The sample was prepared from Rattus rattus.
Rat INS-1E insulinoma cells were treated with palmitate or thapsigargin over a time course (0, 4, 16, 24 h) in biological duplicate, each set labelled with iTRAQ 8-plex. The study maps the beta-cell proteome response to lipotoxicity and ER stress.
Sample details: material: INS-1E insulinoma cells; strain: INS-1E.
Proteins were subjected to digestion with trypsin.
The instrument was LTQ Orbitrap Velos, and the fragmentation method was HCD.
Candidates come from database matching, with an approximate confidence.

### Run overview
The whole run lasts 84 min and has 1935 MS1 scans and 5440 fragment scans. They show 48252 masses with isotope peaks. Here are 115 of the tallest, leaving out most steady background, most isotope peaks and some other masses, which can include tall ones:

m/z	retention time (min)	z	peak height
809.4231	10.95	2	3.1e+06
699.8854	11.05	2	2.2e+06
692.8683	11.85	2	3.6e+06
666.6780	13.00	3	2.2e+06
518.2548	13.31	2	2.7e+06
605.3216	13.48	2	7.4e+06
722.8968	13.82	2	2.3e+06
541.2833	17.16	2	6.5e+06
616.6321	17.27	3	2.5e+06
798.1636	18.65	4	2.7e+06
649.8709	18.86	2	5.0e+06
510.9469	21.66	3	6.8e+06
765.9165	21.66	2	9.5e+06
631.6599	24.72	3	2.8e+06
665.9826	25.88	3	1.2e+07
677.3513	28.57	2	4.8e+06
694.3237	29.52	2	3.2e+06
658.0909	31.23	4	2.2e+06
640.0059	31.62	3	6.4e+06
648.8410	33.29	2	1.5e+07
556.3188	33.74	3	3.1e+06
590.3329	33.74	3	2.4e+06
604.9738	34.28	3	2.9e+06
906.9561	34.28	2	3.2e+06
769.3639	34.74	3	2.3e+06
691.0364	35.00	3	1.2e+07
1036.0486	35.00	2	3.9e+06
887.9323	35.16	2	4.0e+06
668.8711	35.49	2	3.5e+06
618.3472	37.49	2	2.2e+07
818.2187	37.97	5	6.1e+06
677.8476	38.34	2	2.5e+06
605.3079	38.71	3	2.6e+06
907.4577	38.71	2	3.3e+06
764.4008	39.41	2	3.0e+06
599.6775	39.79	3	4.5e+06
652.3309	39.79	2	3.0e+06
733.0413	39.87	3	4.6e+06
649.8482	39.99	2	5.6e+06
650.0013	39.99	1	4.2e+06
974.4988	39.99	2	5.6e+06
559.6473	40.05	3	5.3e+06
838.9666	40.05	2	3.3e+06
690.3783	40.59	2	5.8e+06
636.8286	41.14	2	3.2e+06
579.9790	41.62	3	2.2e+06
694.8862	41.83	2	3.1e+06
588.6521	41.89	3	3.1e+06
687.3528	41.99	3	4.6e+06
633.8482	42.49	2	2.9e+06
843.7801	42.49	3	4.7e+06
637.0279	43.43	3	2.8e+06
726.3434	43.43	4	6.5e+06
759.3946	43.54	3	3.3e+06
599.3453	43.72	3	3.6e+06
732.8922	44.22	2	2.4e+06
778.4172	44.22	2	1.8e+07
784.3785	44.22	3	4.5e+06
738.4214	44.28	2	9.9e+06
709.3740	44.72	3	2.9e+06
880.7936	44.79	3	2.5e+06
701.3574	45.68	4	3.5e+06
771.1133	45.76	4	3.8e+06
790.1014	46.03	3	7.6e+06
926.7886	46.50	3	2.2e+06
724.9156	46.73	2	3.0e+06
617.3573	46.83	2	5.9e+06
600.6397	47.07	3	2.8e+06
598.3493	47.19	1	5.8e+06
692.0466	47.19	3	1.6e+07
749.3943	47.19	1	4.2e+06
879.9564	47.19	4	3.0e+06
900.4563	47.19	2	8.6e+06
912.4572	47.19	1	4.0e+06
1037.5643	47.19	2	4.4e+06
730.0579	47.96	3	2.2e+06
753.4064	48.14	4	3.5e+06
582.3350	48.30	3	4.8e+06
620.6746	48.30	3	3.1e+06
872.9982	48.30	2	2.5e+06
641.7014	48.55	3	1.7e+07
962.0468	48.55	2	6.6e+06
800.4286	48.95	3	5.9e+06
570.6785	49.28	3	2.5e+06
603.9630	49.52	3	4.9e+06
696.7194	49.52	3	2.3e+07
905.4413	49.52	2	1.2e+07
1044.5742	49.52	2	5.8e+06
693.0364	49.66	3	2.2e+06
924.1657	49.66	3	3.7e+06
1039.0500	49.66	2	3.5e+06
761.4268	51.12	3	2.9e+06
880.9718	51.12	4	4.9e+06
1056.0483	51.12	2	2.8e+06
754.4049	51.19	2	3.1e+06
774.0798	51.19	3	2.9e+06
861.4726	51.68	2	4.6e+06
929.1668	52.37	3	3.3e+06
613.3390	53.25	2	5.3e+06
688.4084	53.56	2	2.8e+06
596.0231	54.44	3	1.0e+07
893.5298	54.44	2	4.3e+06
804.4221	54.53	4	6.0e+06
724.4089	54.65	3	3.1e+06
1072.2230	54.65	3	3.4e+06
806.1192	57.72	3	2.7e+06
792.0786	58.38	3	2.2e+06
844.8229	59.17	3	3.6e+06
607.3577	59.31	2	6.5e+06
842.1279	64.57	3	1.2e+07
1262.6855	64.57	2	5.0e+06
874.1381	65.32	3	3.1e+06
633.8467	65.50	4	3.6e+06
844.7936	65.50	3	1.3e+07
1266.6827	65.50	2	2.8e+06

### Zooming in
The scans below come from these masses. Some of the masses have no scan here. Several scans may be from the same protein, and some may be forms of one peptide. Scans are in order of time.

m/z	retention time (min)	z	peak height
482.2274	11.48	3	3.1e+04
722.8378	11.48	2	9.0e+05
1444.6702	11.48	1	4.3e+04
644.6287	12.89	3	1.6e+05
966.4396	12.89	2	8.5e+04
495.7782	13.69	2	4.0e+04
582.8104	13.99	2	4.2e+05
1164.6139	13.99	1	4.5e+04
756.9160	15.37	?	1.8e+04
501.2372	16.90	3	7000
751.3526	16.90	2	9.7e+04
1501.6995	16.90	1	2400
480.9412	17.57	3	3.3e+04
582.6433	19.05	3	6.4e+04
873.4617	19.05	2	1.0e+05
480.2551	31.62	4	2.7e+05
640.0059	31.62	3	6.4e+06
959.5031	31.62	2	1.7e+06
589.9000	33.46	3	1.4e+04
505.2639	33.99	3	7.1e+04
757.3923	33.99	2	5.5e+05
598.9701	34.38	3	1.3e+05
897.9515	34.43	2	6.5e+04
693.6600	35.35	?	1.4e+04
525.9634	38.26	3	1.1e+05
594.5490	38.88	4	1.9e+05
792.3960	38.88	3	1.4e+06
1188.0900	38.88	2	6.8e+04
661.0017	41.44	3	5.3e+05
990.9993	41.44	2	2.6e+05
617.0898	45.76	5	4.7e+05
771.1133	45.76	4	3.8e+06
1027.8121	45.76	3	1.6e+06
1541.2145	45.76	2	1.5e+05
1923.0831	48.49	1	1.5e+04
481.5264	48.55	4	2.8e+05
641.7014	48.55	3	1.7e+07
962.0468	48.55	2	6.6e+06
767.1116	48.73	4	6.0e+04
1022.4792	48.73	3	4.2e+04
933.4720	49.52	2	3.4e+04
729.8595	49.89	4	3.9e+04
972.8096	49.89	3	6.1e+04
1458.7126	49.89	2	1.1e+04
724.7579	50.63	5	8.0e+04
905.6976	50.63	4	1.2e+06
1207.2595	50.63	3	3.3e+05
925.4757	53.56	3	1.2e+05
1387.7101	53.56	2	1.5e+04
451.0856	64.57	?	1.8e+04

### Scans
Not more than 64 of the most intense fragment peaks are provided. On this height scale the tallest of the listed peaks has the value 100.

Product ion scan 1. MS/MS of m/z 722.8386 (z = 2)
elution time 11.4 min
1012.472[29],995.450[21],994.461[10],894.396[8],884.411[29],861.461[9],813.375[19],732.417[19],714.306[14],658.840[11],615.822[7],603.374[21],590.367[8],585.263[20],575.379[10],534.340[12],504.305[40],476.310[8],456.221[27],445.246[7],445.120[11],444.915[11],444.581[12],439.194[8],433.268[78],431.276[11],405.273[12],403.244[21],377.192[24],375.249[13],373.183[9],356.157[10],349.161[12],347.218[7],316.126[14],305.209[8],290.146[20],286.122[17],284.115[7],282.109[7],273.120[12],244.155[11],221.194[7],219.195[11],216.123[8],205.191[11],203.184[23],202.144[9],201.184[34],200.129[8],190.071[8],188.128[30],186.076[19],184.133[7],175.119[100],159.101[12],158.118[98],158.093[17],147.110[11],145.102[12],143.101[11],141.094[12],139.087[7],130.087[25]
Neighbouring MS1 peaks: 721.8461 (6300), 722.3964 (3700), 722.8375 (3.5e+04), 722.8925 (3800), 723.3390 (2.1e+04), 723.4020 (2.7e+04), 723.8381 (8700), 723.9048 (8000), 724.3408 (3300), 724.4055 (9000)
Ion assignments: 175.119 [y1] | 290.146 [y2] | 433.268 [b1] | 504.305 [b2] | 603.374 [b3] | 732.417 [b4] | 861.461 [b5] | 158.093 [y1-NH3] | 273.120 [y2-NH3] | 373.183 [y3-CH4SO] | 405.273 [a1] | 476.310 [a2] | 575.379 [a3] | 305.209 [tag ion]
Best candidate: (+304.21)-QAVEEM(+15.99)M(+15.99)DR (confidence 99%)
From: Shootin-1 (Shtn1, A0MZ67, Rattus norvegicus)

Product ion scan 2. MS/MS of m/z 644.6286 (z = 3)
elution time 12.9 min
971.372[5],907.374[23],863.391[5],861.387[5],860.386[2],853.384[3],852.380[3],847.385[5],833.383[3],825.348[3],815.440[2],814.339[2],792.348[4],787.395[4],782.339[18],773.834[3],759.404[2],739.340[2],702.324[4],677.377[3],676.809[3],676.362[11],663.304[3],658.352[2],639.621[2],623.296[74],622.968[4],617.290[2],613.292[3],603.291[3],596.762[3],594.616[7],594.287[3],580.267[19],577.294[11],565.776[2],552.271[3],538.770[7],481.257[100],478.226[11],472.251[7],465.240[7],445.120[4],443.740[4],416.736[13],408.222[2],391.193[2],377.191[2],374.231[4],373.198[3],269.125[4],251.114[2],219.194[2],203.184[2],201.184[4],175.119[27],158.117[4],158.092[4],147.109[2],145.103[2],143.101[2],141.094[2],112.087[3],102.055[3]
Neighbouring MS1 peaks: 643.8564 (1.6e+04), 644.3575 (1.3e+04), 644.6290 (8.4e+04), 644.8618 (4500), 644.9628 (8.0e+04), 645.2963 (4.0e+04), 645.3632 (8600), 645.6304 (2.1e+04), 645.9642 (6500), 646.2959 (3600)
Ion assignments: 175.119 [y1] | 391.193 [y3] | 478.226 [y4] | 577.294 [y5] | 676.362 [y6] | 416.736 [y7++] | 481.257 [y8++] | 538.770 [y9++] | 603.291 [y10++] | 676.809 [y11++] | 465.240 [b1] | 580.267 [b2] | 971.372 [b5] | 158.092 [y1-NH3] | 658.352 [y6-H2O] | 815.440 [y7-NH3] | 408.222 [y7-NH3++] | 472.251 [y8-H2O++] | 594.287 [y10-H2O++] | 663.304 [b3-CH4SO] | 792.348 [b4-CH4SO] | 907.374 [b5-CH4SO] | 552.271 [a2] | 623.296 [p-CH4SO+++] | 102.055 [imm(E)] | 112.087 [imm(R-NH3)] | 677.377 [y6 isotope]
Best candidate: (+304.21)-C(+57.02)DM(+15.99)EDERVVSSER (confidence 99%)
From: Ras-related protein Rab-3A (Rab3a, P63012, Rattus norvegicus)

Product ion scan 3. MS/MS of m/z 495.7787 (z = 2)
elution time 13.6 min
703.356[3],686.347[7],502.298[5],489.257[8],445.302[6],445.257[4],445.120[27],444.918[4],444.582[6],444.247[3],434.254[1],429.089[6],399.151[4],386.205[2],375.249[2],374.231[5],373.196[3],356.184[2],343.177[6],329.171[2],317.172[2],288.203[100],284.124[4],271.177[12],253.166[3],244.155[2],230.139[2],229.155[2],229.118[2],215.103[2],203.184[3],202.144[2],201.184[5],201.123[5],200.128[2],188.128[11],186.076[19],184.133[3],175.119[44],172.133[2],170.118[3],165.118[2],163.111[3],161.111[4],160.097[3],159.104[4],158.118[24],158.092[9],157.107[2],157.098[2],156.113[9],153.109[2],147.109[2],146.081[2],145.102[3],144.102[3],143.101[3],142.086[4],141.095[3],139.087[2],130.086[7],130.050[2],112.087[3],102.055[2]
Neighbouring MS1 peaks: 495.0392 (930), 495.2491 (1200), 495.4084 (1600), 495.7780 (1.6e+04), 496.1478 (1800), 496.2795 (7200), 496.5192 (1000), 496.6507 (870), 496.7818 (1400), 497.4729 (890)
Ion assignments: no ion series assigned
Best candidate: no peptide assigned

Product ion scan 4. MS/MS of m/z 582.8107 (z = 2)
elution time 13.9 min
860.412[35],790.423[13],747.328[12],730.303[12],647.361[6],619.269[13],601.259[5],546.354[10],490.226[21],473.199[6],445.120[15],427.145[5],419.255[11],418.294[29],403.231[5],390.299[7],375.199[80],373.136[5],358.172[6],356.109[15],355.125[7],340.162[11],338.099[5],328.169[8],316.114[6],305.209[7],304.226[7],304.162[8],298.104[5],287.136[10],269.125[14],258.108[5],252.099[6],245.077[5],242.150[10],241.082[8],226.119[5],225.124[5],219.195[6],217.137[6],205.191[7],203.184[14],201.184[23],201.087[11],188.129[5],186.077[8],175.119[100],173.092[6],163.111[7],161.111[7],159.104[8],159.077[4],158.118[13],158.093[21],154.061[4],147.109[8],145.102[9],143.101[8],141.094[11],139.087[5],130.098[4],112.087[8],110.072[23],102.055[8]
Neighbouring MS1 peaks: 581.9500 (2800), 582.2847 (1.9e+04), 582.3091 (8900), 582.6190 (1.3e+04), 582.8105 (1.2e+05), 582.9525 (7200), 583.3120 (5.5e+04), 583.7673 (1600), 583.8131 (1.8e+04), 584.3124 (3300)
Ion assignments: 175.119 [y1] | 304.162 [y2] | 375.199 [y3] | 490.226 [y4] | 619.269 [y5] | 747.328 [y6] | 418.294 [b1] | 546.354 [b2] | 790.423 [b4] | 158.093 [y1-NH3] | 287.136 [y2-NH3] | 358.172 [y3-NH3] | 473.199 [y4-NH3] | 601.259 [y5-H2O] | 730.303 [y6-NH3] | 390.299 [a1] | 173.092 [internal-AE-CO] | 201.087 [internal-AE] | 245.077 [internal-ED] | 258.108 [internal-QE] | 298.104 [internal-EDA-H2O] | 316.114 [internal-EDA] | 355.125 [internal-QED-H2O] | 373.136 [internal-QED] | 102.055 [imm(E)] | 112.087 [imm(R-NH3)] | 305.209 [tag ion]
Best candidate: (+304.21)-LQEDAER (confidence 99%)
From: Guanine nucleotide-binding protein G(t) subunit alpha-3 (Gnat3, P29348, Rattus norvegicus)

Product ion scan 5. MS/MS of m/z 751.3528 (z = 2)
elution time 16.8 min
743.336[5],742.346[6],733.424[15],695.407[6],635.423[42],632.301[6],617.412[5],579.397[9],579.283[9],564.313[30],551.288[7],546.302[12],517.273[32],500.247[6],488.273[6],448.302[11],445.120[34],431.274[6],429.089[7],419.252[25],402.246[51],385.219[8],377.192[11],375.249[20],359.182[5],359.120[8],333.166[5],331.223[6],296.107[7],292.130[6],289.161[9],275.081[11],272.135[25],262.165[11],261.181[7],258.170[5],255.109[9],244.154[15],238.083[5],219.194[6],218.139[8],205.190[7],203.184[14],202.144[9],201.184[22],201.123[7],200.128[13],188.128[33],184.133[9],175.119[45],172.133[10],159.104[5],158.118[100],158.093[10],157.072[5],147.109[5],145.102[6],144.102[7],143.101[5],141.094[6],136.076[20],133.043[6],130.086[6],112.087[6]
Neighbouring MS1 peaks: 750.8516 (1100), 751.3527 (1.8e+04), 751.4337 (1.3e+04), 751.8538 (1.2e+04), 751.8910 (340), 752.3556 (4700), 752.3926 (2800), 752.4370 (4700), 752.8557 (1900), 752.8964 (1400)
Ion assignments: 175.119 [y1] | 289.161 [y2] | 402.246 [y3] | 517.273 [y4] | 632.301 [y5] | 419.252 [b1] | 579.283 [b2] | 742.346 [b3] | 158.093 [y1-NH3] | 272.135 [y2-NH3] | 385.219 [y3-NH3] | 500.247 [y4-NH3] | 743.336 [y6-NH3] | 551.288 [a2] | 359.120 [internal-QDD] | 112.087 [imm(R-NH3)] | 133.043 [imm(C(cam))] | 136.076 [imm(Y)]
Best candidate: (+304.21)-NC(+57.02)YQDDINR (confidence 99%)
From: Ubiquitin carboxyl-terminal hydrolase 8 (Usp8, D3ZN39, Rattus norvegicus)

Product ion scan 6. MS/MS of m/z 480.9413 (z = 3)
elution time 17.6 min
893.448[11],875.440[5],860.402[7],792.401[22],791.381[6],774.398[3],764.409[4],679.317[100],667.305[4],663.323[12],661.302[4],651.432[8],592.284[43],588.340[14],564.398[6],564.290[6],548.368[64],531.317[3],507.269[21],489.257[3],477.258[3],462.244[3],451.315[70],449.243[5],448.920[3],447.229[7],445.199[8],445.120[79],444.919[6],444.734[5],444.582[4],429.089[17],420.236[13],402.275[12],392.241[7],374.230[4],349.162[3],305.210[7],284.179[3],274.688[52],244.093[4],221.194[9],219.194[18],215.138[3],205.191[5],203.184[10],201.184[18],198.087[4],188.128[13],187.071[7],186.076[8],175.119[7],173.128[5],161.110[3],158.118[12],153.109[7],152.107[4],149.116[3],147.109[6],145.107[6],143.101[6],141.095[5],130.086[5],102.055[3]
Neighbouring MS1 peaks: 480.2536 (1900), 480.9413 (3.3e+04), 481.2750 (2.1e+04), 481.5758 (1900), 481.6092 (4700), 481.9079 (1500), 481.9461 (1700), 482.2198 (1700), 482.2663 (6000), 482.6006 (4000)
Ion assignments: 175.119 [y1] | 548.368 [y4] | 274.688 [y4++] | 420.236 [b1] | 792.401 [b4] | 893.448 [b5] | 531.317 [y4-NH3] | 774.398 [b4-H2O] | 875.440 [b5-H2O] | 392.241 [a1] | 305.210 [tag ion]
Best candidate: (+304.21)-DQPFTILFR (confidence 55%) / (+304.21)-MAAADEPK(+304.21) (confidence 5%)
From: Fibulin-5 (Fbln5, Q9WVH8, Rattus norvegicus), if the peptide is right

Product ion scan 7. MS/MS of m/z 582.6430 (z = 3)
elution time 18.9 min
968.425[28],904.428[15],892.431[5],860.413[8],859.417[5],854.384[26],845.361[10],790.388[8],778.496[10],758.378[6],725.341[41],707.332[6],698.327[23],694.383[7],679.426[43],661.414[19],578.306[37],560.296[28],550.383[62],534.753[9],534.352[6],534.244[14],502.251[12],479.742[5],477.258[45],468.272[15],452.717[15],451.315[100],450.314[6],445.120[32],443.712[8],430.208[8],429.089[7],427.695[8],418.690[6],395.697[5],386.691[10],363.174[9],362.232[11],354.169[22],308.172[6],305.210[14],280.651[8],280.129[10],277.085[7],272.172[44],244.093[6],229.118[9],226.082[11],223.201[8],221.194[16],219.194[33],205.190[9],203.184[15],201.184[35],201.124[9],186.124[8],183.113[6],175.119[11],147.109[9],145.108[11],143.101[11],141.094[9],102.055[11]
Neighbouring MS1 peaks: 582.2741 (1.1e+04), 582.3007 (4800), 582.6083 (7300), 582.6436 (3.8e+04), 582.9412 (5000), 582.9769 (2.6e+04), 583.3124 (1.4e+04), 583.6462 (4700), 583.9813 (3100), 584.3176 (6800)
Ion assignments: 451.315 [y1] | 550.383 [y2] | 679.426 [y3] | 778.496 [y4] | 362.232 [b1] | 477.258 [b2] | 578.306 [b3] | 725.341 [b4] | 854.384 [b5] | 968.425 [b6] | 661.414 [y3-H2O] | 560.296 [b3-H2O] | 707.332 [b4-H2O] | 790.388 [b5-CH4SO] | 904.428 [b6-CH4SO] | 201.124 [internal-VE-CO] | 226.082 [internal-EN-H2O] | 229.118 [internal-VE] | 244.093 [internal-EN] | 277.085 [internal-M(+15.99)E] | 102.055 [imm(E)] | 305.210 [tag ion]
Best candidate: (+304.21)-GDTM(+15.99)ENVEVK(+304.21) (confidence 99%)
From: Neurabin-1 (Ppp1r9a, O35867, Rattus norvegicus)

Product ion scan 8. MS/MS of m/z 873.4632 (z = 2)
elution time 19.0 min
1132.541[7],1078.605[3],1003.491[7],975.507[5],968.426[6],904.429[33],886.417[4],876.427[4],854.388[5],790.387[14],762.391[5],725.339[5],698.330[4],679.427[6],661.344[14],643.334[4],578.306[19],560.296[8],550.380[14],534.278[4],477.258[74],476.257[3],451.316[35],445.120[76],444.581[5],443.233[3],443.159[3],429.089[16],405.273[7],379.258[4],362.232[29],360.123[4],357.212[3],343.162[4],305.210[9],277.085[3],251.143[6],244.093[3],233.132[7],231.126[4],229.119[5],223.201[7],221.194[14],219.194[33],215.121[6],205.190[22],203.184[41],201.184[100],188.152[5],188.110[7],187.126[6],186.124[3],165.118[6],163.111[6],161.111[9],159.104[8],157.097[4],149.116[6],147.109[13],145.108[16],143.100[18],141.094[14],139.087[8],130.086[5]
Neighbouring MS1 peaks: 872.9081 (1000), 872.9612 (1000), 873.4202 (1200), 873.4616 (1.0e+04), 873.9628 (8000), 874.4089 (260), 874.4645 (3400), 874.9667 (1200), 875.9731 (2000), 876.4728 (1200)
Same neutral mass as scan 7, in a different charge state and at about the same time. The peaks in common include scan 7's b2, b3, b4, b5, b6, y1, y2 and y3.
Ion assignments: 451.316 [y1] | 550.380 [y2] | 679.427 [y3] | 362.232 [b1] | 477.258 [b2] | 578.306 [b3] | 725.339 [b4] | 854.388 [b5] | 968.426 [b6] | 560.296 [b3-H2O] | 661.344 [b4-CH4SO] | 790.387 [b5-CH4SO] | 904.429 [b6-CH4SO] | 1003.491 [b7-CH4SO] | 1132.541 [b8-CH4SO] | 343.162 [internal-ENV] | 305.210 [tag ion]
Best candidate: (+304.21)-GDTM(+15.99)ENVEVK(+304.21) (confidence 99%)
From: Neurabin-1 (Ppp1r9a, O35867, Rattus norvegicus)

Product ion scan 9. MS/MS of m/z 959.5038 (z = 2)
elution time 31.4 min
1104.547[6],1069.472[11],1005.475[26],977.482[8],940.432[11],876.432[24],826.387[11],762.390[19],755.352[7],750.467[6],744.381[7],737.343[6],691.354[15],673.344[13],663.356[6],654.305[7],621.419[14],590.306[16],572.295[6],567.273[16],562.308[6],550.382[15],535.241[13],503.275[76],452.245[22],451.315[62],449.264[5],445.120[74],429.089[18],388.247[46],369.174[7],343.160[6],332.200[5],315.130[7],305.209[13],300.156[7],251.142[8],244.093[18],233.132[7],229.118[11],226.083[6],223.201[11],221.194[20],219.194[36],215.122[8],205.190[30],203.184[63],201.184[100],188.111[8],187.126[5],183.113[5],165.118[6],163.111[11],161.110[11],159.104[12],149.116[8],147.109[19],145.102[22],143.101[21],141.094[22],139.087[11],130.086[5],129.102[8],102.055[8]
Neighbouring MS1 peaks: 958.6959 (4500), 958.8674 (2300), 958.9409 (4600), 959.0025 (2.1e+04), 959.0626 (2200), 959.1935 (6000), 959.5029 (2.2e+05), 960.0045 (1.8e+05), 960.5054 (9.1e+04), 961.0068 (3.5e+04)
Ion assignments: 451.315 [y1] | 550.382 [y2] | 621.419 [y3] | 750.467 [y4] | 452.245 [b1] | 567.273 [b2] | 654.305 [b3] | 755.352 [b4] | 826.387 [b5] | 940.432 [b6] | 1069.472 [b7] | 503.275 [b2-CH4SO] | 590.306 [b3-CH4SO] | 691.354 [b4-CH4SO] | 737.343 [b4-H2O] | 762.390 [b5-CH4SO] | 876.432 [b6-CH4SO] | 1005.475 [b7-CH4SO] | 1104.547 [b8-CH4SO] | 102.055 [imm(E)] | 305.209 [tag ion]
Best candidate: (+304.21)-M(+15.99)DSTANEVEAVK(+304.21) (confidence 99%)
From: Protein disulfide-isomerase (P4hb, P04785, Rattus norvegicus)

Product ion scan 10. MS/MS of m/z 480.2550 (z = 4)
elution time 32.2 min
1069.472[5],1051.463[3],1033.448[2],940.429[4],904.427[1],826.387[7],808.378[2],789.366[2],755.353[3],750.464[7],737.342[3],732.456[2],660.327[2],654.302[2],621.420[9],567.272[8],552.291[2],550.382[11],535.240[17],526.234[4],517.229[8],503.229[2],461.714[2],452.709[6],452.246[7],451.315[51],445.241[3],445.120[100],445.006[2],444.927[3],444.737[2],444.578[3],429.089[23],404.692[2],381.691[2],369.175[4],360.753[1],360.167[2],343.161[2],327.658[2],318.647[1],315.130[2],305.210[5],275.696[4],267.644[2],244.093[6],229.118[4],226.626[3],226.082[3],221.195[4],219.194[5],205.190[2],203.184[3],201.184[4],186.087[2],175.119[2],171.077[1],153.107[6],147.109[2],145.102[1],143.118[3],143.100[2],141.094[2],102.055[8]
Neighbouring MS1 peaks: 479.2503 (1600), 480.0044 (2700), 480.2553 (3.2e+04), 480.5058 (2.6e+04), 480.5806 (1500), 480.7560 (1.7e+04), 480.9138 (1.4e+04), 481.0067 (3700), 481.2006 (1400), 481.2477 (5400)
Same neutral mass as scan 9, at another charge. The peaks in common include that scan's b4, b5, b6, b7, y1, y2, y3 and y4.
Ion assignments: 451.315 [y1] | 550.382 [y2] | 275.696 [y2++] | 621.420 [y3] | 750.464 [y4] | 452.246 [b1] | 567.272 [b2] | 654.302 [b3] | 755.353 [b4] | 826.387 [b5] | 940.429 [b6] | 1069.472 [b7] | 732.456 [y4-H2O] | 737.342 [b4-H2O] | 808.378 [b5-H2O] | 1051.463 [b7-H2O] | 315.130 [internal-ANE] | 343.161 [internal-NEV] | 102.055 [imm(E)] | 305.210 [tag ion]
Best candidate: (+304.21)-M(+15.99)DSTANEVEAVK(+304.21) (confidence 99%)
From: Protein disulfide-isomerase (P4hb, P04785, Rattus norvegicus)

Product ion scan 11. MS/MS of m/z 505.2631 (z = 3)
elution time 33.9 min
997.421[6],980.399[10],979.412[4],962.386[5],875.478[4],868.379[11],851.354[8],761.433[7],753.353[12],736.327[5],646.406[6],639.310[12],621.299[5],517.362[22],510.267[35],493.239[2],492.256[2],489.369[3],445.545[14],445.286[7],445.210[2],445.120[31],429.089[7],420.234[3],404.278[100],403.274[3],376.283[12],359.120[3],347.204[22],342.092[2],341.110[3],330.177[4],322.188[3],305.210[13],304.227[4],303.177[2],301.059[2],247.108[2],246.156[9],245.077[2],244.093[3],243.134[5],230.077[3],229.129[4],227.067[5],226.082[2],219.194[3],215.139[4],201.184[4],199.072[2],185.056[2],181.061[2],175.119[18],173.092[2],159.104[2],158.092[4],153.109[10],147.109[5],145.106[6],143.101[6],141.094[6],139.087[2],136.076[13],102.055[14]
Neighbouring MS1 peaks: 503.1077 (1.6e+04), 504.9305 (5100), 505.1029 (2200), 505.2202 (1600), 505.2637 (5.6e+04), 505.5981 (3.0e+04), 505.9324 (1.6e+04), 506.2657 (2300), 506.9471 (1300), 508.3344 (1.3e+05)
Ion assignments: 175.119 [y1] | 246.156 [y2] | 347.204 [y3] | 510.267 [y4] | 639.310 [y5] | 753.353 [y6] | 868.379 [y7] | 997.421 [y8] | 404.278 [b1] | 517.362 [b2] | 646.406 [b3] | 761.433 [b4] | 875.478 [b5] | 158.092 [y1-NH3] | 229.129 [y2-NH3] | 330.177 [y3-NH3] | 492.256 [y4-H2O] | 493.239 [y4-NH3] | 621.299 [y5-H2O] | 736.327 [y6-NH3] | 851.354 [y7-NH3] | 979.412 [y8-H2O] | 980.399 [y8-NH3] | 376.283 [a1] | 489.369 [a2] | 173.092 [internal-TA] | 215.139 [internal-IE-CO] | 226.082 [internal-NE-H2O] | 227.067 [internal-ED-H2O] | 230.077 [internal-DN] | 243.134 [internal-IE] | 244.093 [internal-NE] | 245.077 [internal-ED] | 341.110 [internal-EDN-H2O] | 359.120 [internal-EDN] | 102.055 [imm(E)] | 136.076 [imm(Y)] | 305.210 [tag ion]
Best candidate: (+304.21)-VIEDNEYTAR (confidence 99%)
From: Tyrosine-protein kinase Lyn (Lyn, Q07014, Rattus norvegicus)

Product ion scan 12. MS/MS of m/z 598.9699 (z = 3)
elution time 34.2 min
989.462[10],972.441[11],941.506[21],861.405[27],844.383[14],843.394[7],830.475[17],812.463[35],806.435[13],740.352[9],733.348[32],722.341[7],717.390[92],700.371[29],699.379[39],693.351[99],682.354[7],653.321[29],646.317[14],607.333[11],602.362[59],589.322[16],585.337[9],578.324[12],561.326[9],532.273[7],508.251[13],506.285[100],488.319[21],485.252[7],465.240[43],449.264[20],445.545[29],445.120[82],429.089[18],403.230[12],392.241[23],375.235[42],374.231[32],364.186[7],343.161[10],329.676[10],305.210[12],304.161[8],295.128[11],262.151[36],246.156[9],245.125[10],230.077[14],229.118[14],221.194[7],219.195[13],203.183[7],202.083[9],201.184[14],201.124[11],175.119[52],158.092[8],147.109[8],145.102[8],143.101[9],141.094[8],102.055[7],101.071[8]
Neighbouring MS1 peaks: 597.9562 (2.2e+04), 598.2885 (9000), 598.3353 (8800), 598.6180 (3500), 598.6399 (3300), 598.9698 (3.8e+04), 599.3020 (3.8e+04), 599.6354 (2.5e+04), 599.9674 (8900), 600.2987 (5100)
Ion assignments: 175.119 [y1] | 304.161 [y2] | 403.230 [y3] | 532.273 [y4] | 646.317 [y5] | 733.348 [y6] | 861.405 [y7] | 989.462 [y8] | 465.240 [b1] | 578.324 [b2] | 693.351 [b3] | 806.435 [b4] | 158.092 [y1-NH3] | 843.394 [y7-H2O] | 844.383 [y7-NH3] | 972.441 [y8-NH3] | 343.161 [internal-NEV] | 101.071 [imm(Q)] | 102.055 [imm(E)] | 305.210 [tag ion]
Best candidate: (+304.21)-C(+57.02)IDIQQSNEVER (confidence 99%)
From: RPTOR independent companion of MTOR, complex 2 (Rictor, A0A8I5ZNG4, Rattus norvegicus)

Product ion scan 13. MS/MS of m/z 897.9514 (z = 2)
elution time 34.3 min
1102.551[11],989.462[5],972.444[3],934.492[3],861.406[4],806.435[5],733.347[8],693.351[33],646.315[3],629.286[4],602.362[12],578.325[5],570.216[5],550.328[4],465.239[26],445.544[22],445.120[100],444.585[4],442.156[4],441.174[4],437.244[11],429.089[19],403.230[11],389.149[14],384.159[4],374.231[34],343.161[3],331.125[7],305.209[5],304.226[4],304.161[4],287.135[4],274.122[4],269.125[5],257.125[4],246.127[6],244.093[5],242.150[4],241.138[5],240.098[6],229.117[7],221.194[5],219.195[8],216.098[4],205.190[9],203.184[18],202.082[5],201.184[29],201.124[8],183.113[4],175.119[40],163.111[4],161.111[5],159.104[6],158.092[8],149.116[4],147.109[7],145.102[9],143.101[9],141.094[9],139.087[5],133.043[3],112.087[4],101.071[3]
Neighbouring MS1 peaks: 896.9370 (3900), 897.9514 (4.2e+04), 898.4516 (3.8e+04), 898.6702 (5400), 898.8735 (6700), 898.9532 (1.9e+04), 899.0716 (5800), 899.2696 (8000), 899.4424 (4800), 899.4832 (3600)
Same neutral mass as scan 12, at another charge and at about the same time. Shared peaks include that scan's b4, y1, y2, y3, y5, y6, y7 and y8.
Ion assignments: 175.119 [y1] | 304.161 [y2] | 403.230 [y3] | 646.315 [y5] | 733.347 [y6] | 861.406 [y7] | 989.462 [y8] | 1102.551 [y9] | 465.239 [b1] | 578.325 [b2] | 693.351 [b3] | 806.435 [b4] | 934.492 [b5] | 158.092 [y1-NH3] | 287.135 [y2-NH3] | 629.286 [y5-NH3] | 972.444 [y8-NH3] | 437.244 [a1] | 550.328 [a2] | 331.125 [internal-SNE] | 343.161 [internal-NEV] | 101.071 [imm(Q)] | 112.087 [imm(R-NH3)] | 133.043 [imm(C(cam))] | 305.209 [tag ion]
Best candidate: (+304.21)-C(+57.02)IDIQQSNEVER (confidence 99%)
From: RPTOR independent companion of MTOR, complex 2 (Rictor, A0A8I5ZNG4, Rattus norvegicus)

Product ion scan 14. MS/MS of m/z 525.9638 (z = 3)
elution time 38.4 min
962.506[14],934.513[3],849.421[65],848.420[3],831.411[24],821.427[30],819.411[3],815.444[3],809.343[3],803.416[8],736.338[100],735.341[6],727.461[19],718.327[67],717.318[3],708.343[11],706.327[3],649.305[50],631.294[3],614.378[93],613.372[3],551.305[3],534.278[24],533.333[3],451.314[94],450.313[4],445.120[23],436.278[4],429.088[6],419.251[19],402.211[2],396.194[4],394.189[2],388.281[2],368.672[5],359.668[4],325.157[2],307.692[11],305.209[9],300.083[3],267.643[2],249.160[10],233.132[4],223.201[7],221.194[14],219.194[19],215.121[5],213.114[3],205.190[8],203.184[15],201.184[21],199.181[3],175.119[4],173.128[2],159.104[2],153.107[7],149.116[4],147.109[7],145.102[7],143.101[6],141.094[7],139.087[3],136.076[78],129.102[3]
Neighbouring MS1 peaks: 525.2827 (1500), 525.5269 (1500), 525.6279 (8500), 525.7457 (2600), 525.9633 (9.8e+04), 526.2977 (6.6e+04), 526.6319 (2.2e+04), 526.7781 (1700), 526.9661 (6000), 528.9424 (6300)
Ion assignments: 451.314 [y1] | 614.378 [y2] | 307.692 [y2++] | 727.461 [y3] | 419.251 [b1] | 534.278 [b2] | 649.305 [b3] | 736.338 [b4] | 849.421 [b5] | 962.506 [b6] | 631.294 [b3-H2O] | 718.327 [b4-H2O] | 831.411 [b5-H2O] | 708.343 [a4] | 821.427 [a5] | 934.513 [a6] | 136.076 [imm(Y)] | 305.209 [tag ion]
Best candidate: (+304.21)-NDDSLLYK(+304.21) (confidence 99%)
From: Chromodomain helicase DNA binding protein 2 (Chd2, A0A0G2KA92, Rattus norvegicus)

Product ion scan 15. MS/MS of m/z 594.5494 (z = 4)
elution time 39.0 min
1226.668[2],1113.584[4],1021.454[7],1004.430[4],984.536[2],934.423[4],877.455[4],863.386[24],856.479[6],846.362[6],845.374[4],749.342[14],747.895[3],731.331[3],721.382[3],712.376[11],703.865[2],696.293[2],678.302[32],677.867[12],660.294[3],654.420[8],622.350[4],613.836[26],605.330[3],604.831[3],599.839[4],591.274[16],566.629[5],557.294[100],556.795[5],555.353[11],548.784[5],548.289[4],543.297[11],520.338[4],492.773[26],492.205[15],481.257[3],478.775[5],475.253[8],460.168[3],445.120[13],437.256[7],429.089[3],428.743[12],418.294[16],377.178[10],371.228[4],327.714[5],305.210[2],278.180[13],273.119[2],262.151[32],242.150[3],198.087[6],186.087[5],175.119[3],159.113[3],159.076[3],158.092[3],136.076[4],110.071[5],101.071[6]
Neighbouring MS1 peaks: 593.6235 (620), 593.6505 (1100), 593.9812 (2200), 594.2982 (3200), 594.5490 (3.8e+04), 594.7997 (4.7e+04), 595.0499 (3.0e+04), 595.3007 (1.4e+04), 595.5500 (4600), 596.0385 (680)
Ion assignments: 175.119 [y1] | 262.151 [y2] | 377.178 [y3] | 492.205 [y4] | 591.274 [y5] | 678.302 [y6] | 749.342 [y7] | 863.386 [y8] | 934.423 [y9] | 1021.454 [y10] | 418.294 [b1] | 555.353 [b2] | 278.180 [b2++] | 654.420 [b3] | 327.714 [b3++] | 371.228 [b4++] | 856.479 [b5] | 428.743 [b5++] | 984.536 [b6] | 492.773 [b6++] | 1113.584 [b7] | 557.294 [b7++] | 1226.668 [b8] | 613.836 [b8++] | 677.867 [b9++] | 721.382 [b10++] | 158.092 [y1-NH3] | 660.294 [y6-H2O] | 731.331 [y7-H2O] | 845.374 [y8-H2O] | 846.362 [y8-NH3] | 1004.430 [y10-NH3] | 548.289 [b7-H2O++] | 548.784 [b7-NH3++] | 604.831 [b8-H2O++] | 605.330 [b8-NH3++] | 712.376 [b10-H2O++] | 747.895 [b11-H2O++] | 159.076 [internal-SA] | 186.087 [internal-AN] | 242.150 [internal-LQ] | 273.119 [internal-SAN] | 460.168 [internal-SDQE] | 101.071 [imm(Q)] | 110.071 [imm(H)] | 305.210 [tag ion]
Best candidate: (+304.21)-IHVSDQELQSANASVDDSR (confidence 99%)
From: Ubiquitin-like modifier-activating enzyme 1 (Uba1, Q5U300, Rattus norvegicus)

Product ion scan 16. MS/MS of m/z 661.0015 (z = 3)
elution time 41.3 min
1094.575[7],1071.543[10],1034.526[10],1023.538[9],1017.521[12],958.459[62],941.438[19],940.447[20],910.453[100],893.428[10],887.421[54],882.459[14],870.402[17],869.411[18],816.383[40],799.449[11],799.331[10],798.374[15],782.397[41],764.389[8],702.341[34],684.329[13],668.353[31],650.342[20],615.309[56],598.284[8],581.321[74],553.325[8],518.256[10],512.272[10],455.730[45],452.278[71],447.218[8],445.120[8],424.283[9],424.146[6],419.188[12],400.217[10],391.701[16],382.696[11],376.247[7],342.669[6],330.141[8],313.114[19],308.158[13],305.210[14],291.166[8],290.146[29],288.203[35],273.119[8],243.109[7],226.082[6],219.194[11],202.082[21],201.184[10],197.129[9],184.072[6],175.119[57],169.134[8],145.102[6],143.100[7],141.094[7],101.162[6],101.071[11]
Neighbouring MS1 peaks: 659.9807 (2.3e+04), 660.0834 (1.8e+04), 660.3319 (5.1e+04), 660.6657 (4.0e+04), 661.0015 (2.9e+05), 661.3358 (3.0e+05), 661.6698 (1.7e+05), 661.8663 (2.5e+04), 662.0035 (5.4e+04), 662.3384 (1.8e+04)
Ion assignments: 175.119 [y1] | 290.146 [y2] | 419.188 [y3] | 518.256 [y4] | 615.309 [y5] | 308.158 [y5++] | 702.341 [y6] | 816.383 [y7] | 887.421 [y8] | 958.459 [y9] | 1071.543 [y10] | 452.278 [b1] | 581.321 [b2] | 668.353 [b3] | 782.397 [b4] | 910.453 [b5] | 1023.538 [b6] | 1094.575 [b7] | 273.119 [y2-NH3] | 598.284 [y5-NH3] | 684.329 [y6-H2O] | 342.669 [y6-H2O++] | 798.374 [y7-H2O] | 869.411 [y8-H2O] | 870.402 [y8-NH3] | 940.447 [y9-H2O] | 941.438 [y9-NH3] | 650.342 [b3-H2O] | 764.389 [b4-H2O] | 893.428 [b5-NH3] | 424.283 [a1] | 553.325 [a2] | 882.459 [a5] | 169.134 [internal-PV-CO] | 184.072 [internal-SN-H2O] | 197.129 [internal-PV] | 202.082 [internal-SN] | 243.109 [internal-NQ] | 330.141 [internal-SNQ] | 101.071 [imm(Q)] | 305.210 [tag ion]
Best candidate: (+304.21)-FESNQLAANSPVEDR (confidence 99%)
From: [Pyruvate dehydrogenase [acetyl-transferring]]-phosphatase 2, mitochondrial (Pdp2, O88484, Rattus norvegicus)

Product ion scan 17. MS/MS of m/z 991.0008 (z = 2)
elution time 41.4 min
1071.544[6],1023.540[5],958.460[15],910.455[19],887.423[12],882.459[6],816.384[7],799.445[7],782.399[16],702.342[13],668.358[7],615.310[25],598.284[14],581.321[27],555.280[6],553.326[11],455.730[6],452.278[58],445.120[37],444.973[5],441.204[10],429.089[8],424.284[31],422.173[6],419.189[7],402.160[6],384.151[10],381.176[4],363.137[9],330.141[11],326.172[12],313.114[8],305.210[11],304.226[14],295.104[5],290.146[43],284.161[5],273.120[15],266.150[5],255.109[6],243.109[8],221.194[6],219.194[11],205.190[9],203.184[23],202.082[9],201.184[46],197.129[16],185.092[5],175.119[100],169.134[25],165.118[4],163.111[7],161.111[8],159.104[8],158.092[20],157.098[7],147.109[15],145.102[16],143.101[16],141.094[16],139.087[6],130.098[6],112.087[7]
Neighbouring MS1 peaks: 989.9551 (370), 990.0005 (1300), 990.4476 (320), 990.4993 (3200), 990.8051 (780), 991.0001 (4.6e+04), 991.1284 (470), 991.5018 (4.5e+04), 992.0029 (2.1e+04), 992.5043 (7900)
Same neutral mass as scan 16, at another charge and at about the same time. Recurring here: that scan's y2, y3, y5, y6, y7, y8, y9 and y10.
Ion assignments: 175.119 [y1] | 290.146 [y2] | 419.189 [y3] | 615.310 [y5] | 702.342 [y6] | 816.384 [y7] | 887.423 [y8] | 958.460 [y9] | 1071.544 [y10] | 452.278 [b1] | 581.321 [b2] | 668.358 [b3] | 782.399 [b4] | 910.455 [b5] | 1023.540 [b6] | 158.092 [y1-NH3] | 273.120 [y2-NH3] | 402.160 [y3-NH3] | 598.284 [y5-NH3] | 424.284 [a1] | 553.326 [a2] | 882.459 [a5] | 157.098 [internal-SP-CO] | 169.134 [internal-PV-CO] | 185.092 [internal-SP] | 197.129 [internal-PV] | 202.082 [internal-SN] | 243.109 [internal-NQ] | 266.150 [internal-SPV-H2O] | 284.161 [internal-SPV] | 326.172 [internal-PVE] | 330.141 [internal-SNQ] | 441.204 [internal-PVED] | 112.087 [imm(R-NH3)] | 305.210 [tag ion]
Best candidate: (+304.21)-FESNQLAANSPVEDR (confidence 99%)
From: [Pyruvate dehydrogenase [acetyl-transferring]]-phosphatase 2, mitochondrial (Pdp2, O88484, Rattus norvegicus)

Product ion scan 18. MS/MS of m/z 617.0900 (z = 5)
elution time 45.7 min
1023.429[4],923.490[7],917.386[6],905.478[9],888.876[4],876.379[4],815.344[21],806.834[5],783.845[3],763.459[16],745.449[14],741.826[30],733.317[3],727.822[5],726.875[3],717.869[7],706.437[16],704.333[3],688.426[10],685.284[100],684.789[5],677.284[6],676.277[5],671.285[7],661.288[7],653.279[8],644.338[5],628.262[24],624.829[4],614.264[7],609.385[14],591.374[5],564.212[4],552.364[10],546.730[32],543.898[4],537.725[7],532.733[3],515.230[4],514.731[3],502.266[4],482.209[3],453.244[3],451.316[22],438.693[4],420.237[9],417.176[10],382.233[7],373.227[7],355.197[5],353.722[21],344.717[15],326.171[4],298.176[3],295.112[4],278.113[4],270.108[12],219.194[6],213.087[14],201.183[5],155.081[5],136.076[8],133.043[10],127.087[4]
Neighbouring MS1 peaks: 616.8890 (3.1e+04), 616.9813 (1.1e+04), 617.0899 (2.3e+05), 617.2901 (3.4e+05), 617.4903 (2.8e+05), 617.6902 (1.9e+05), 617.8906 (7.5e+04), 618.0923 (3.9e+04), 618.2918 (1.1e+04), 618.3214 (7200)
Ion assignments: 451.316 [y1] | 552.364 [y2] | 609.385 [y3] | 706.437 [y4] | 353.722 [y4++] | 763.459 [y5] | 382.233 [y5++] | 923.490 [y6] | 624.829 [y9++] | 726.875 [y11++] | 420.237 [b1] | 704.333 [b3] | 876.379 [b5] | 438.693 [b5++] | 482.209 [b6++] | 546.730 [b7++] | 628.262 [b8++] | 685.284 [b9++] | 741.826 [b10++] | 815.344 [b11++] | 888.876 [b12++] | 917.386 [b13++] | 1023.429 [b15++] | 591.374 [y3-H2O] | 688.426 [y4-H2O] | 344.717 [y4-H2O++] | 745.449 [y5-H2O] | 373.227 [y5-H2O++] | 905.478 [y6-H2O] | 453.244 [y6-H2O++] | 644.338 [y10-H2O++] | 717.869 [y11-H2O++] | 537.725 [b7-H2O++] | 676.277 [b9-H2O++] | 733.317 [b10-NH3++] | 806.834 [b11-NH3++] | 127.087 [internal-GP-CO] | 155.081 [internal-GP] | 213.087 [internal-PD] | 270.108 [internal-GPD] | 278.113 [internal-YN] | 295.112 [internal-M(+15.99)F] | 326.171 [internal-PDI] | 417.176 [internal-FGPD] | 133.043 [imm(C(cam))] | 136.076 [imm(Y)]
Best candidate: (+304.21)-DM(+15.99)HGDSEYNIM(+15.99)FGPDIC(+57.02)GPGTK(+304.21) (confidence 99%)
From: Calreticulin (Calr, P18418, Rattus norvegicus)

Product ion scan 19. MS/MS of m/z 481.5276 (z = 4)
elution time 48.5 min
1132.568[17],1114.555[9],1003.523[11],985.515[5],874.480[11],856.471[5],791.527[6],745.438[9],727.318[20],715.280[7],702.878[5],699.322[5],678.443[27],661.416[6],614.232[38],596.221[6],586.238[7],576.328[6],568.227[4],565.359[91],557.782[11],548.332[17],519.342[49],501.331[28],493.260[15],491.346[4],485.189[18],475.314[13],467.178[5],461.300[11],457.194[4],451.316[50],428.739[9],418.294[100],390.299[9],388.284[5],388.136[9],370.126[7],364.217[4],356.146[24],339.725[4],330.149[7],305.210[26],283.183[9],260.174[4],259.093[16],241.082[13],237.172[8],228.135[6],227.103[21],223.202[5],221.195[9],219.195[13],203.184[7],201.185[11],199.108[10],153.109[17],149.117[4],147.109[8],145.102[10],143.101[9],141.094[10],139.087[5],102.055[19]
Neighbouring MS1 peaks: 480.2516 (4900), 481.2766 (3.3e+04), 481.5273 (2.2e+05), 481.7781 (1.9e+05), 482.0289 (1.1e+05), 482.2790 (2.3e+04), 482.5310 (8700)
Ion assignments: 451.316 [y1] | 565.359 [y2] | 283.183 [y2++] | 678.443 [y3] | 339.725 [y3++] | 791.527 [y4] | 702.878 [y9++] | 418.294 [b1] | 519.342 [b2] | 745.438 [b4] | 874.480 [b5] | 1003.523 [b6] | 1132.568 [b7] | 548.332 [y2-NH3] | 661.416 [y3-NH3] | 501.331 [b2-H2O] | 856.471 [b5-H2O] | 985.515 [b6-H2O] | 1114.555 [b7-H2O] | 390.299 [a1] | 491.346 [a2] | 199.108 [internal-TP] | 227.103 [internal-PE] | 228.135 [internal-LN] | 241.082 [internal-EE-H2O] | 259.093 [internal-EE] | 356.146 [internal-PEE] | 370.126 [internal-EEE-H2O] | 388.136 [internal-EEE] | 457.194 [internal-TPEE] | 485.189 [internal-PEEE] | 614.232 [internal-PEEEE] | 727.318 [internal-PEEEEI] | 102.055 [imm(E)] | 305.210 [tag ion]
Best candidate: (+304.21)-LTPEEEEILNK(+304.21) (confidence 99%)
From: Small ribosomal subunit protein eS8 (Rps8, P62243, Rattus norvegicus)

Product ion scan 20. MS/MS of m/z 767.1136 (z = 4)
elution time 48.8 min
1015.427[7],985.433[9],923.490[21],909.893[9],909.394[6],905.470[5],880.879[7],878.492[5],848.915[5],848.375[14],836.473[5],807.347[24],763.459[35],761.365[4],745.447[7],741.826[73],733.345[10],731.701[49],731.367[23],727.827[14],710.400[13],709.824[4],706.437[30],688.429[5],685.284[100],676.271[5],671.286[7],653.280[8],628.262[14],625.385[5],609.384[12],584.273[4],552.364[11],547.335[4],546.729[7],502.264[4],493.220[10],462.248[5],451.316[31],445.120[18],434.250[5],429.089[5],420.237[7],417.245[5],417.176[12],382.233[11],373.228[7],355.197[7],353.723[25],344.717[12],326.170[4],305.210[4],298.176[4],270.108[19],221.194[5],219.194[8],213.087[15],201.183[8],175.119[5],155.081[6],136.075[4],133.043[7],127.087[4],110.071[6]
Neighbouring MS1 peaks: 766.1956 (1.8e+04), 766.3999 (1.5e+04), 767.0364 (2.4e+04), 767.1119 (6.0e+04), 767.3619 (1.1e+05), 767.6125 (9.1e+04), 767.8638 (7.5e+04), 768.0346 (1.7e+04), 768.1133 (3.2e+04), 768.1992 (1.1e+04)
Against scan 18, the neutral mass is about 15.99 Da lighter. The peaks in common include scan 18's y1, y2, y3, y4, y4++, y5, y5++ and y6. Moved by the same mass, divided by the ion's charge: scan 18's b11++ to 807.347, b12++ to 880.879, b13++ to 909.394, b15++ to 1015.427.
Ion assignments: 451.316 [y1] | 552.364 [y2] | 609.384 [y3] | 706.437 [y4] | 353.723 [y4++] | 763.459 [y5] | 382.233 [y5++] | 923.490 [y6] | 462.248 [y6++] | 420.237 [b1] | 546.729 [b7++] | 628.262 [b8++] | 685.284 [b9++] | 741.826 [b10++] | 807.347 [b11++] | 880.879 [b12++] | 909.394 [b13++] | 1015.427 [b15++] | 688.429 [y4-H2O] | 344.717 [y4-H2O++] | 745.447 [y5-H2O] | 373.228 [y5-H2O++] | 676.271 [b9-H2O++] | 127.087 [internal-GP-CO] | 155.081 [internal-GP] | 213.087 [internal-PD] | 270.108 [internal-GPD] | 326.170 [internal-PDI] | 417.176 [internal-FGPD] | 110.071 [imm(H)] | 133.043 [imm(C(cam))] | 136.075 [imm(Y)] | 305.210 [tag ion] | 909.893 [b13++ isotope]
Best candidate: (+304.21)-DM(+15.99)HGDSEYNIMFGPDIC(+57.02)GPGTK(+304.21) (confidence 99%)
From: Calreticulin (Calr, P18418, Rattus norvegicus)

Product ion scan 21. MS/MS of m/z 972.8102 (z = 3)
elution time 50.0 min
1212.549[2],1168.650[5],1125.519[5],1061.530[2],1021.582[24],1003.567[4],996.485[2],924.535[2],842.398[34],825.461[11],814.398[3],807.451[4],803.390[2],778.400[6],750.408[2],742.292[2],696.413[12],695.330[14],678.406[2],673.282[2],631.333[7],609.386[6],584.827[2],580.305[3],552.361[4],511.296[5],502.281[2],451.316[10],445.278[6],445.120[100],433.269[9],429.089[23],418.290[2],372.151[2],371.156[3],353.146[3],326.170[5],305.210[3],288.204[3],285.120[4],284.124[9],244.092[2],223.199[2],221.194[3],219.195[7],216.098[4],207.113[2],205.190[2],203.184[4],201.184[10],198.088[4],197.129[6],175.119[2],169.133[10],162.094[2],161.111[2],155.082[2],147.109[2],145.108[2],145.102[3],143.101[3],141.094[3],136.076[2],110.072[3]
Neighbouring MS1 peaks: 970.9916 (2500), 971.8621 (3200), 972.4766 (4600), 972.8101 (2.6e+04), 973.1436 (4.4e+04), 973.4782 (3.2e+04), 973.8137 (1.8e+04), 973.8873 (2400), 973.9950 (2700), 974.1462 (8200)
Ion assignments: 451.316 [y1] | 552.361 [y2] | 609.386 [y3] | 696.413 [y4] | 825.461 [y5] | 924.535 [y6] | 1021.582 [y7] | 511.296 [y7++] | 1168.650 [y8] | 584.827 [y8++] | 433.269 [b1] | 580.305 [b2] | 695.330 [b3] | 842.398 [b4] | 996.485 [b6] | 1125.519 [b7] | 1212.549 [b8] | 678.406 [y4-H2O] | 807.451 [y5-H2O] | 1003.567 [y7-H2O] | 502.281 [y7-H2O++] | 631.333 [b3-CH4SO] | 778.400 [b4-CH4SO] | 1061.530 [b7-CH4SO] | 814.398 [a4] | 284.124 [internal-PGE] | 326.170 [internal-PVE] | 371.156 [internal-PGES] | 305.210 [tag ion]
Best candidate: (+304.21)-QM(+15.99)DFPGESSSQSFFPVESGTK(+304.21) (confidence 99%)
From: Zinc finger protein 638 (Zfp638, A0ABK0LYF2, Rattus norvegicus)

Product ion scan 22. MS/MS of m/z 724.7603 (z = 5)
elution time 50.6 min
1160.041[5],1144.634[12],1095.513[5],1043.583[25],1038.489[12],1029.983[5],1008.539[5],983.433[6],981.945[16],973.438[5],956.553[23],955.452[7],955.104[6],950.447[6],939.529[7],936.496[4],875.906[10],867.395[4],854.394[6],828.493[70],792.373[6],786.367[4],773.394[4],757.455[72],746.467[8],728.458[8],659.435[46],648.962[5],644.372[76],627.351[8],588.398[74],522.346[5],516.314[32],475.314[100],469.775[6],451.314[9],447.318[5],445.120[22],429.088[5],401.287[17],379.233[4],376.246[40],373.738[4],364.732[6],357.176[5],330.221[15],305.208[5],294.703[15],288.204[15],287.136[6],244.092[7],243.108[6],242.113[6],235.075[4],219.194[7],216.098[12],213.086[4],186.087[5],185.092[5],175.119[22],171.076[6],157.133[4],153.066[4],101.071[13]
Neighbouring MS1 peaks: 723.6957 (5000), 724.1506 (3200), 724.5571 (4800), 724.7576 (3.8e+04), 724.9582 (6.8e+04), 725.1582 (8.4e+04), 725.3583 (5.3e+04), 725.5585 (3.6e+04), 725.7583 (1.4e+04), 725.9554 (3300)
Ion assignments: 175.119 [y1] | 288.204 [y2] | 401.287 [y3] | 516.314 [y4] | 644.372 [y5] | 757.455 [y6] | 379.233 [y6++] | 828.493 [y7] | 956.553 [y8] | 1043.583 [y9] | 1144.634 [y10] | 376.246 [b1] | 475.314 [b2] | 588.398 [b3] | 659.435 [b4] | 746.467 [b5] | 1008.539 [b7] | 875.906 [b13++] | 981.945 [b15++] | 1038.489 [b16++] | 1095.513 [b18++] | 627.351 [y5-NH3] | 939.529 [y8-NH3] | 469.775 [y8-H2O++] | 728.458 [b5-H2O] | 867.395 [b13-NH3++] | 973.438 [b15-NH3++] | 1029.983 [b16-NH3++] | 447.318 [a2] | 185.092 [internal-PD-CO] | 186.087 [internal-GQ] | 213.086 [internal-PD] | 216.098 [internal-SQ] | 235.075 [internal-SM(+15.99)] | 243.108 [internal-GGQ] | 244.092 [internal-NE] | 287.136 [internal-QGT] | 357.176 [internal-IQD] | 101.071 [imm(Q)] | 305.208 [tag ion]
Best candidate: (+304.21)-AVLASM(+15.99)DNENM(+15.99)HTPDIGGQGTTSQAIQDIIR (confidence 99%)
From: Isocitrate dehydrogenase [NAD] subunit gamma 1, mitochondrial (Idh3g, P41565, Rattus norvegicus)

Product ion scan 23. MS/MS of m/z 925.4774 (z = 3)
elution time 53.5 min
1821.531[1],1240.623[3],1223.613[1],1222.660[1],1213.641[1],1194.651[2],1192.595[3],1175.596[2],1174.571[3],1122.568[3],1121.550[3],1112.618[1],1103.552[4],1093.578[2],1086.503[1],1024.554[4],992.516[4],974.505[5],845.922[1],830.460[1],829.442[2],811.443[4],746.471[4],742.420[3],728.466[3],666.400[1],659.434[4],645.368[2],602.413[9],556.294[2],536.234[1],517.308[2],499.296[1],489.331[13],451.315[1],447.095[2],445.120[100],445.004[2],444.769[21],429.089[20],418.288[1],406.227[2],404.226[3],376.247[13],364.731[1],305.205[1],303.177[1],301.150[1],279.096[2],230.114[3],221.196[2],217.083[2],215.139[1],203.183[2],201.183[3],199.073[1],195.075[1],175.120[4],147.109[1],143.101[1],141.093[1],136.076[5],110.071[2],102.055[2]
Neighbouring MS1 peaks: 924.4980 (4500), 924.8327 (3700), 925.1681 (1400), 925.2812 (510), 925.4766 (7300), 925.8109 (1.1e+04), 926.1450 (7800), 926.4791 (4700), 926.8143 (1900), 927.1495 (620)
Ion assignments: 175.120 [y1] | 303.177 [y2] | 404.226 [y3] | 517.308 [y4] | 645.368 [y5] | 742.420 [y6] | 829.442 [y7] | 992.516 [y8] | 1121.550 [y9] | 1192.595 [y10] | 376.247 [b1] | 489.331 [b2] | 602.413 [b3] | 659.434 [b4] | 746.471 [b5] | 1024.554 [b7] | 1240.623 [b9] | 499.296 [y4-H2O] | 811.443 [y7-H2O] | 406.227 [y7-H2O++] | 974.505 [y8-H2O] | 1103.552 [y9-H2O] | 1174.571 [y10-H2O] | 1175.596 [y10-NH3] | 728.466 [b5-H2O] | 1093.578 [b8-H2O] | 301.150 [internal-TQA] | 102.055 [imm(E)] | 136.076 [imm(Y)] | 1122.568 [y9 isotope]
Best candidate: (+304.21)-AILGSYDSELTQAEYSPQLTQR (confidence 99%)
From: Mitotic arrest deficient 1 like 1 (Mad1l1, A0A8I6A596, Rattus norvegicus)

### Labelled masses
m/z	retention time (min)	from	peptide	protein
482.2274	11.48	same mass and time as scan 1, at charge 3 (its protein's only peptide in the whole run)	(+304.21)-QAVEEM(+15.99)M(+15.99)DR	Shtn1 (rests on one peptide)
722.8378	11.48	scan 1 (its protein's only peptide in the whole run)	(+304.21)-QAVEEM(+15.99)M(+15.99)DR	Shtn1 (rests on one peptide)
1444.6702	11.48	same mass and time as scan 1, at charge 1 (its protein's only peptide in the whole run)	(+304.21)-QAVEEM(+15.99)M(+15.99)DR	Shtn1 (rests on one peptide)
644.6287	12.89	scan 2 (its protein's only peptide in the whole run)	(+304.21)-C(+57.02)DM(+15.99)EDERVVSSER	Rab3a (rests on one peptide)
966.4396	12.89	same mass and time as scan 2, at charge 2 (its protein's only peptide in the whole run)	(+304.21)-C(+57.02)DM(+15.99)EDERVVSSER	Rab3a (rests on one peptide)
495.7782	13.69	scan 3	unknown	-
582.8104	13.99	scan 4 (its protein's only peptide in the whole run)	(+304.21)-LQEDAER	Gnat3 (rests on one peptide)
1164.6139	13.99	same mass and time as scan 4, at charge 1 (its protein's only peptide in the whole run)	(+304.21)-LQEDAER	Gnat3 (rests on one peptide)
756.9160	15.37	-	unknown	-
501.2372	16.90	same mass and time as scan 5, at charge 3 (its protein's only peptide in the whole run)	(+304.21)-NC(+57.02)YQDDINR	Usp8 (rests on one peptide)
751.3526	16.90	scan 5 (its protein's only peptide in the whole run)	(+304.21)-NC(+57.02)YQDDINR	Usp8 (rests on one peptide)
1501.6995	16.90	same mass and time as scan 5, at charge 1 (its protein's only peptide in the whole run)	(+304.21)-NC(+57.02)YQDDINR	Usp8 (rests on one peptide)
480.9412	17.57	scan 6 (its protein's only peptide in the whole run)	(+304.21)-DQPFTILFR (uncertain)	Fbln5, if the peptide is right (rests on one peptide)
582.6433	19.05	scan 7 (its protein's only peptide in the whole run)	(+304.21)-GDTM(+15.99)ENVEVK(+304.21)	Ppp1r9a (rests on one peptide)
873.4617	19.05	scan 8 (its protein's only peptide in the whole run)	(+304.21)-GDTM(+15.99)ENVEVK(+304.21)	Ppp1r9a (rests on one peptide)
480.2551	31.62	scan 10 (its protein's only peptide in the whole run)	(+304.21)-M(+15.99)DSTANEVEAVK(+304.21)	P4hb (rests on one peptide)
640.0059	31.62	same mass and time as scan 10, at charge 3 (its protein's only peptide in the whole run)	(+304.21)-M(+15.99)DSTANEVEAVK(+304.21)	P4hb (rests on one peptide)
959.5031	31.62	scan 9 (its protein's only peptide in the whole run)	(+304.21)-M(+15.99)DSTANEVEAVK(+304.21)	P4hb (rests on one peptide)
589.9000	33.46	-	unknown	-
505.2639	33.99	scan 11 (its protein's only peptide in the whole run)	(+304.21)-VIEDNEYTAR	Lyn (rests on one peptide)
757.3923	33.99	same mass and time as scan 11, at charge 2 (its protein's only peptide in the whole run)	(+304.21)-VIEDNEYTAR	Lyn (rests on one peptide)
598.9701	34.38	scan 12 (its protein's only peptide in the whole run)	(+304.21)-C(+57.02)IDIQQSNEVER	Rictor (rests on one peptide)
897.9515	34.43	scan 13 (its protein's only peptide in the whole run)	(+304.21)-C(+57.02)IDIQQSNEVER	Rictor (rests on one peptide)
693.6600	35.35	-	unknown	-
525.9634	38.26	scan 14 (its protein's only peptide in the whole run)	(+304.21)-NDDSLLYK(+304.21)	Chd2 (rests on one peptide)
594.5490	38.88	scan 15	(+304.21)-IHVSDQELQSANASVDDSR	Uba1
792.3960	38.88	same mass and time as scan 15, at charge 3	(+304.21)-IHVSDQELQSANASVDDSR	Uba1
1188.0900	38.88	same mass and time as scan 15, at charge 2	(+304.21)-IHVSDQELQSANASVDDSR	Uba1
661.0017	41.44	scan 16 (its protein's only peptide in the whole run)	(+304.21)-FESNQLAANSPVEDR	Pdp2 (rests on one peptide)
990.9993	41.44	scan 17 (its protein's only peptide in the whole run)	(+304.21)-FESNQLAANSPVEDR	Pdp2 (rests on one peptide)
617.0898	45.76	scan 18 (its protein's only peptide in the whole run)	(+304.21)-DM(+15.99)HGDSEYNIM(+15.99)FGPDIC(+57.02)GPGTK(+304.21)	Calr (rests on one peptide)
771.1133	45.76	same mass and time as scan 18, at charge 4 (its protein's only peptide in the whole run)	(+304.21)-DM(+15.99)HGDSEYNIM(+15.99)FGPDIC(+57.02)GPGTK(+304.21)	Calr (rests on one peptide)
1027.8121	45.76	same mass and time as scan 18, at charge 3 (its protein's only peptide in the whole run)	(+304.21)-DM(+15.99)HGDSEYNIM(+15.99)FGPDIC(+57.02)GPGTK(+304.21)	Calr (rests on one peptide)
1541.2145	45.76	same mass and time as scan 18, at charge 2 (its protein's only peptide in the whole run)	(+304.21)-DM(+15.99)HGDSEYNIM(+15.99)FGPDIC(+57.02)GPGTK(+304.21)	Calr (rests on one peptide)
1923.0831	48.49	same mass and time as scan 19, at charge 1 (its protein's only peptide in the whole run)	(+304.21)-LTPEEEEILNK(+304.21)	Rps8 (rests on one peptide)
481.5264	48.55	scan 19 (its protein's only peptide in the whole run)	(+304.21)-LTPEEEEILNK(+304.21)	Rps8 (rests on one peptide)
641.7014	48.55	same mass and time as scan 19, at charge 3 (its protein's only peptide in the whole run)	(+304.21)-LTPEEEEILNK(+304.21)	Rps8 (rests on one peptide)
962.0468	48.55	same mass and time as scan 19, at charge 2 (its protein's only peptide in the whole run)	(+304.21)-LTPEEEEILNK(+304.21)	Rps8 (rests on one peptide)
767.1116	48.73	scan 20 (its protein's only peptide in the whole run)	(+304.21)-DM(+15.99)HGDSEYNIMFGPDIC(+57.02)GPGTK(+304.21)	Calr (rests on one peptide)
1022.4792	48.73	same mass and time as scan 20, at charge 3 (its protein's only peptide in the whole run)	(+304.21)-DM(+15.99)HGDSEYNIMFGPDIC(+57.02)GPGTK(+304.21)	Calr (rests on one peptide)
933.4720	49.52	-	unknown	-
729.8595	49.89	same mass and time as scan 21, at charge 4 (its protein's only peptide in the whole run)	(+304.21)-QM(+15.99)DFPGESSSQSFFPVESGTK(+304.21)	Zfp638 (rests on one peptide)
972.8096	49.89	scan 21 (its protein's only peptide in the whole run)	(+304.21)-QM(+15.99)DFPGESSSQSFFPVESGTK(+304.21)	Zfp638 (rests on one peptide)
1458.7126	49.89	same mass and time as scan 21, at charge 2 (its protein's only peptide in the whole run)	(+304.21)-QM(+15.99)DFPGESSSQSFFPVESGTK(+304.21)	Zfp638 (rests on one peptide)
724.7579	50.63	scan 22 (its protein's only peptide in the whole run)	(+304.21)-AVLASM(+15.99)DNENM(+15.99)HTPDIGGQGTTSQAIQDIIR	Idh3g (rests on one peptide)
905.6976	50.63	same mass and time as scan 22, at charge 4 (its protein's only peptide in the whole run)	(+304.21)-AVLASM(+15.99)DNENM(+15.99)HTPDIGGQGTTSQAIQDIIR	Idh3g (rests on one peptide)
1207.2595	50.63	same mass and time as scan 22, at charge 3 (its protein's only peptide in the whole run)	(+304.21)-AVLASM(+15.99)DNENM(+15.99)HTPDIGGQGTTSQAIQDIIR	Idh3g (rests on one peptide)
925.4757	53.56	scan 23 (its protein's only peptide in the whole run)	(+304.21)-AILGSYDSELTQAEYSPQLTQR	Mad1l1 (rests on one peptide)
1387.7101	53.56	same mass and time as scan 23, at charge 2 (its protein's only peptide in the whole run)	(+304.21)-AILGSYDSELTQAEYSPQLTQR	Mad1l1 (rests on one peptide)
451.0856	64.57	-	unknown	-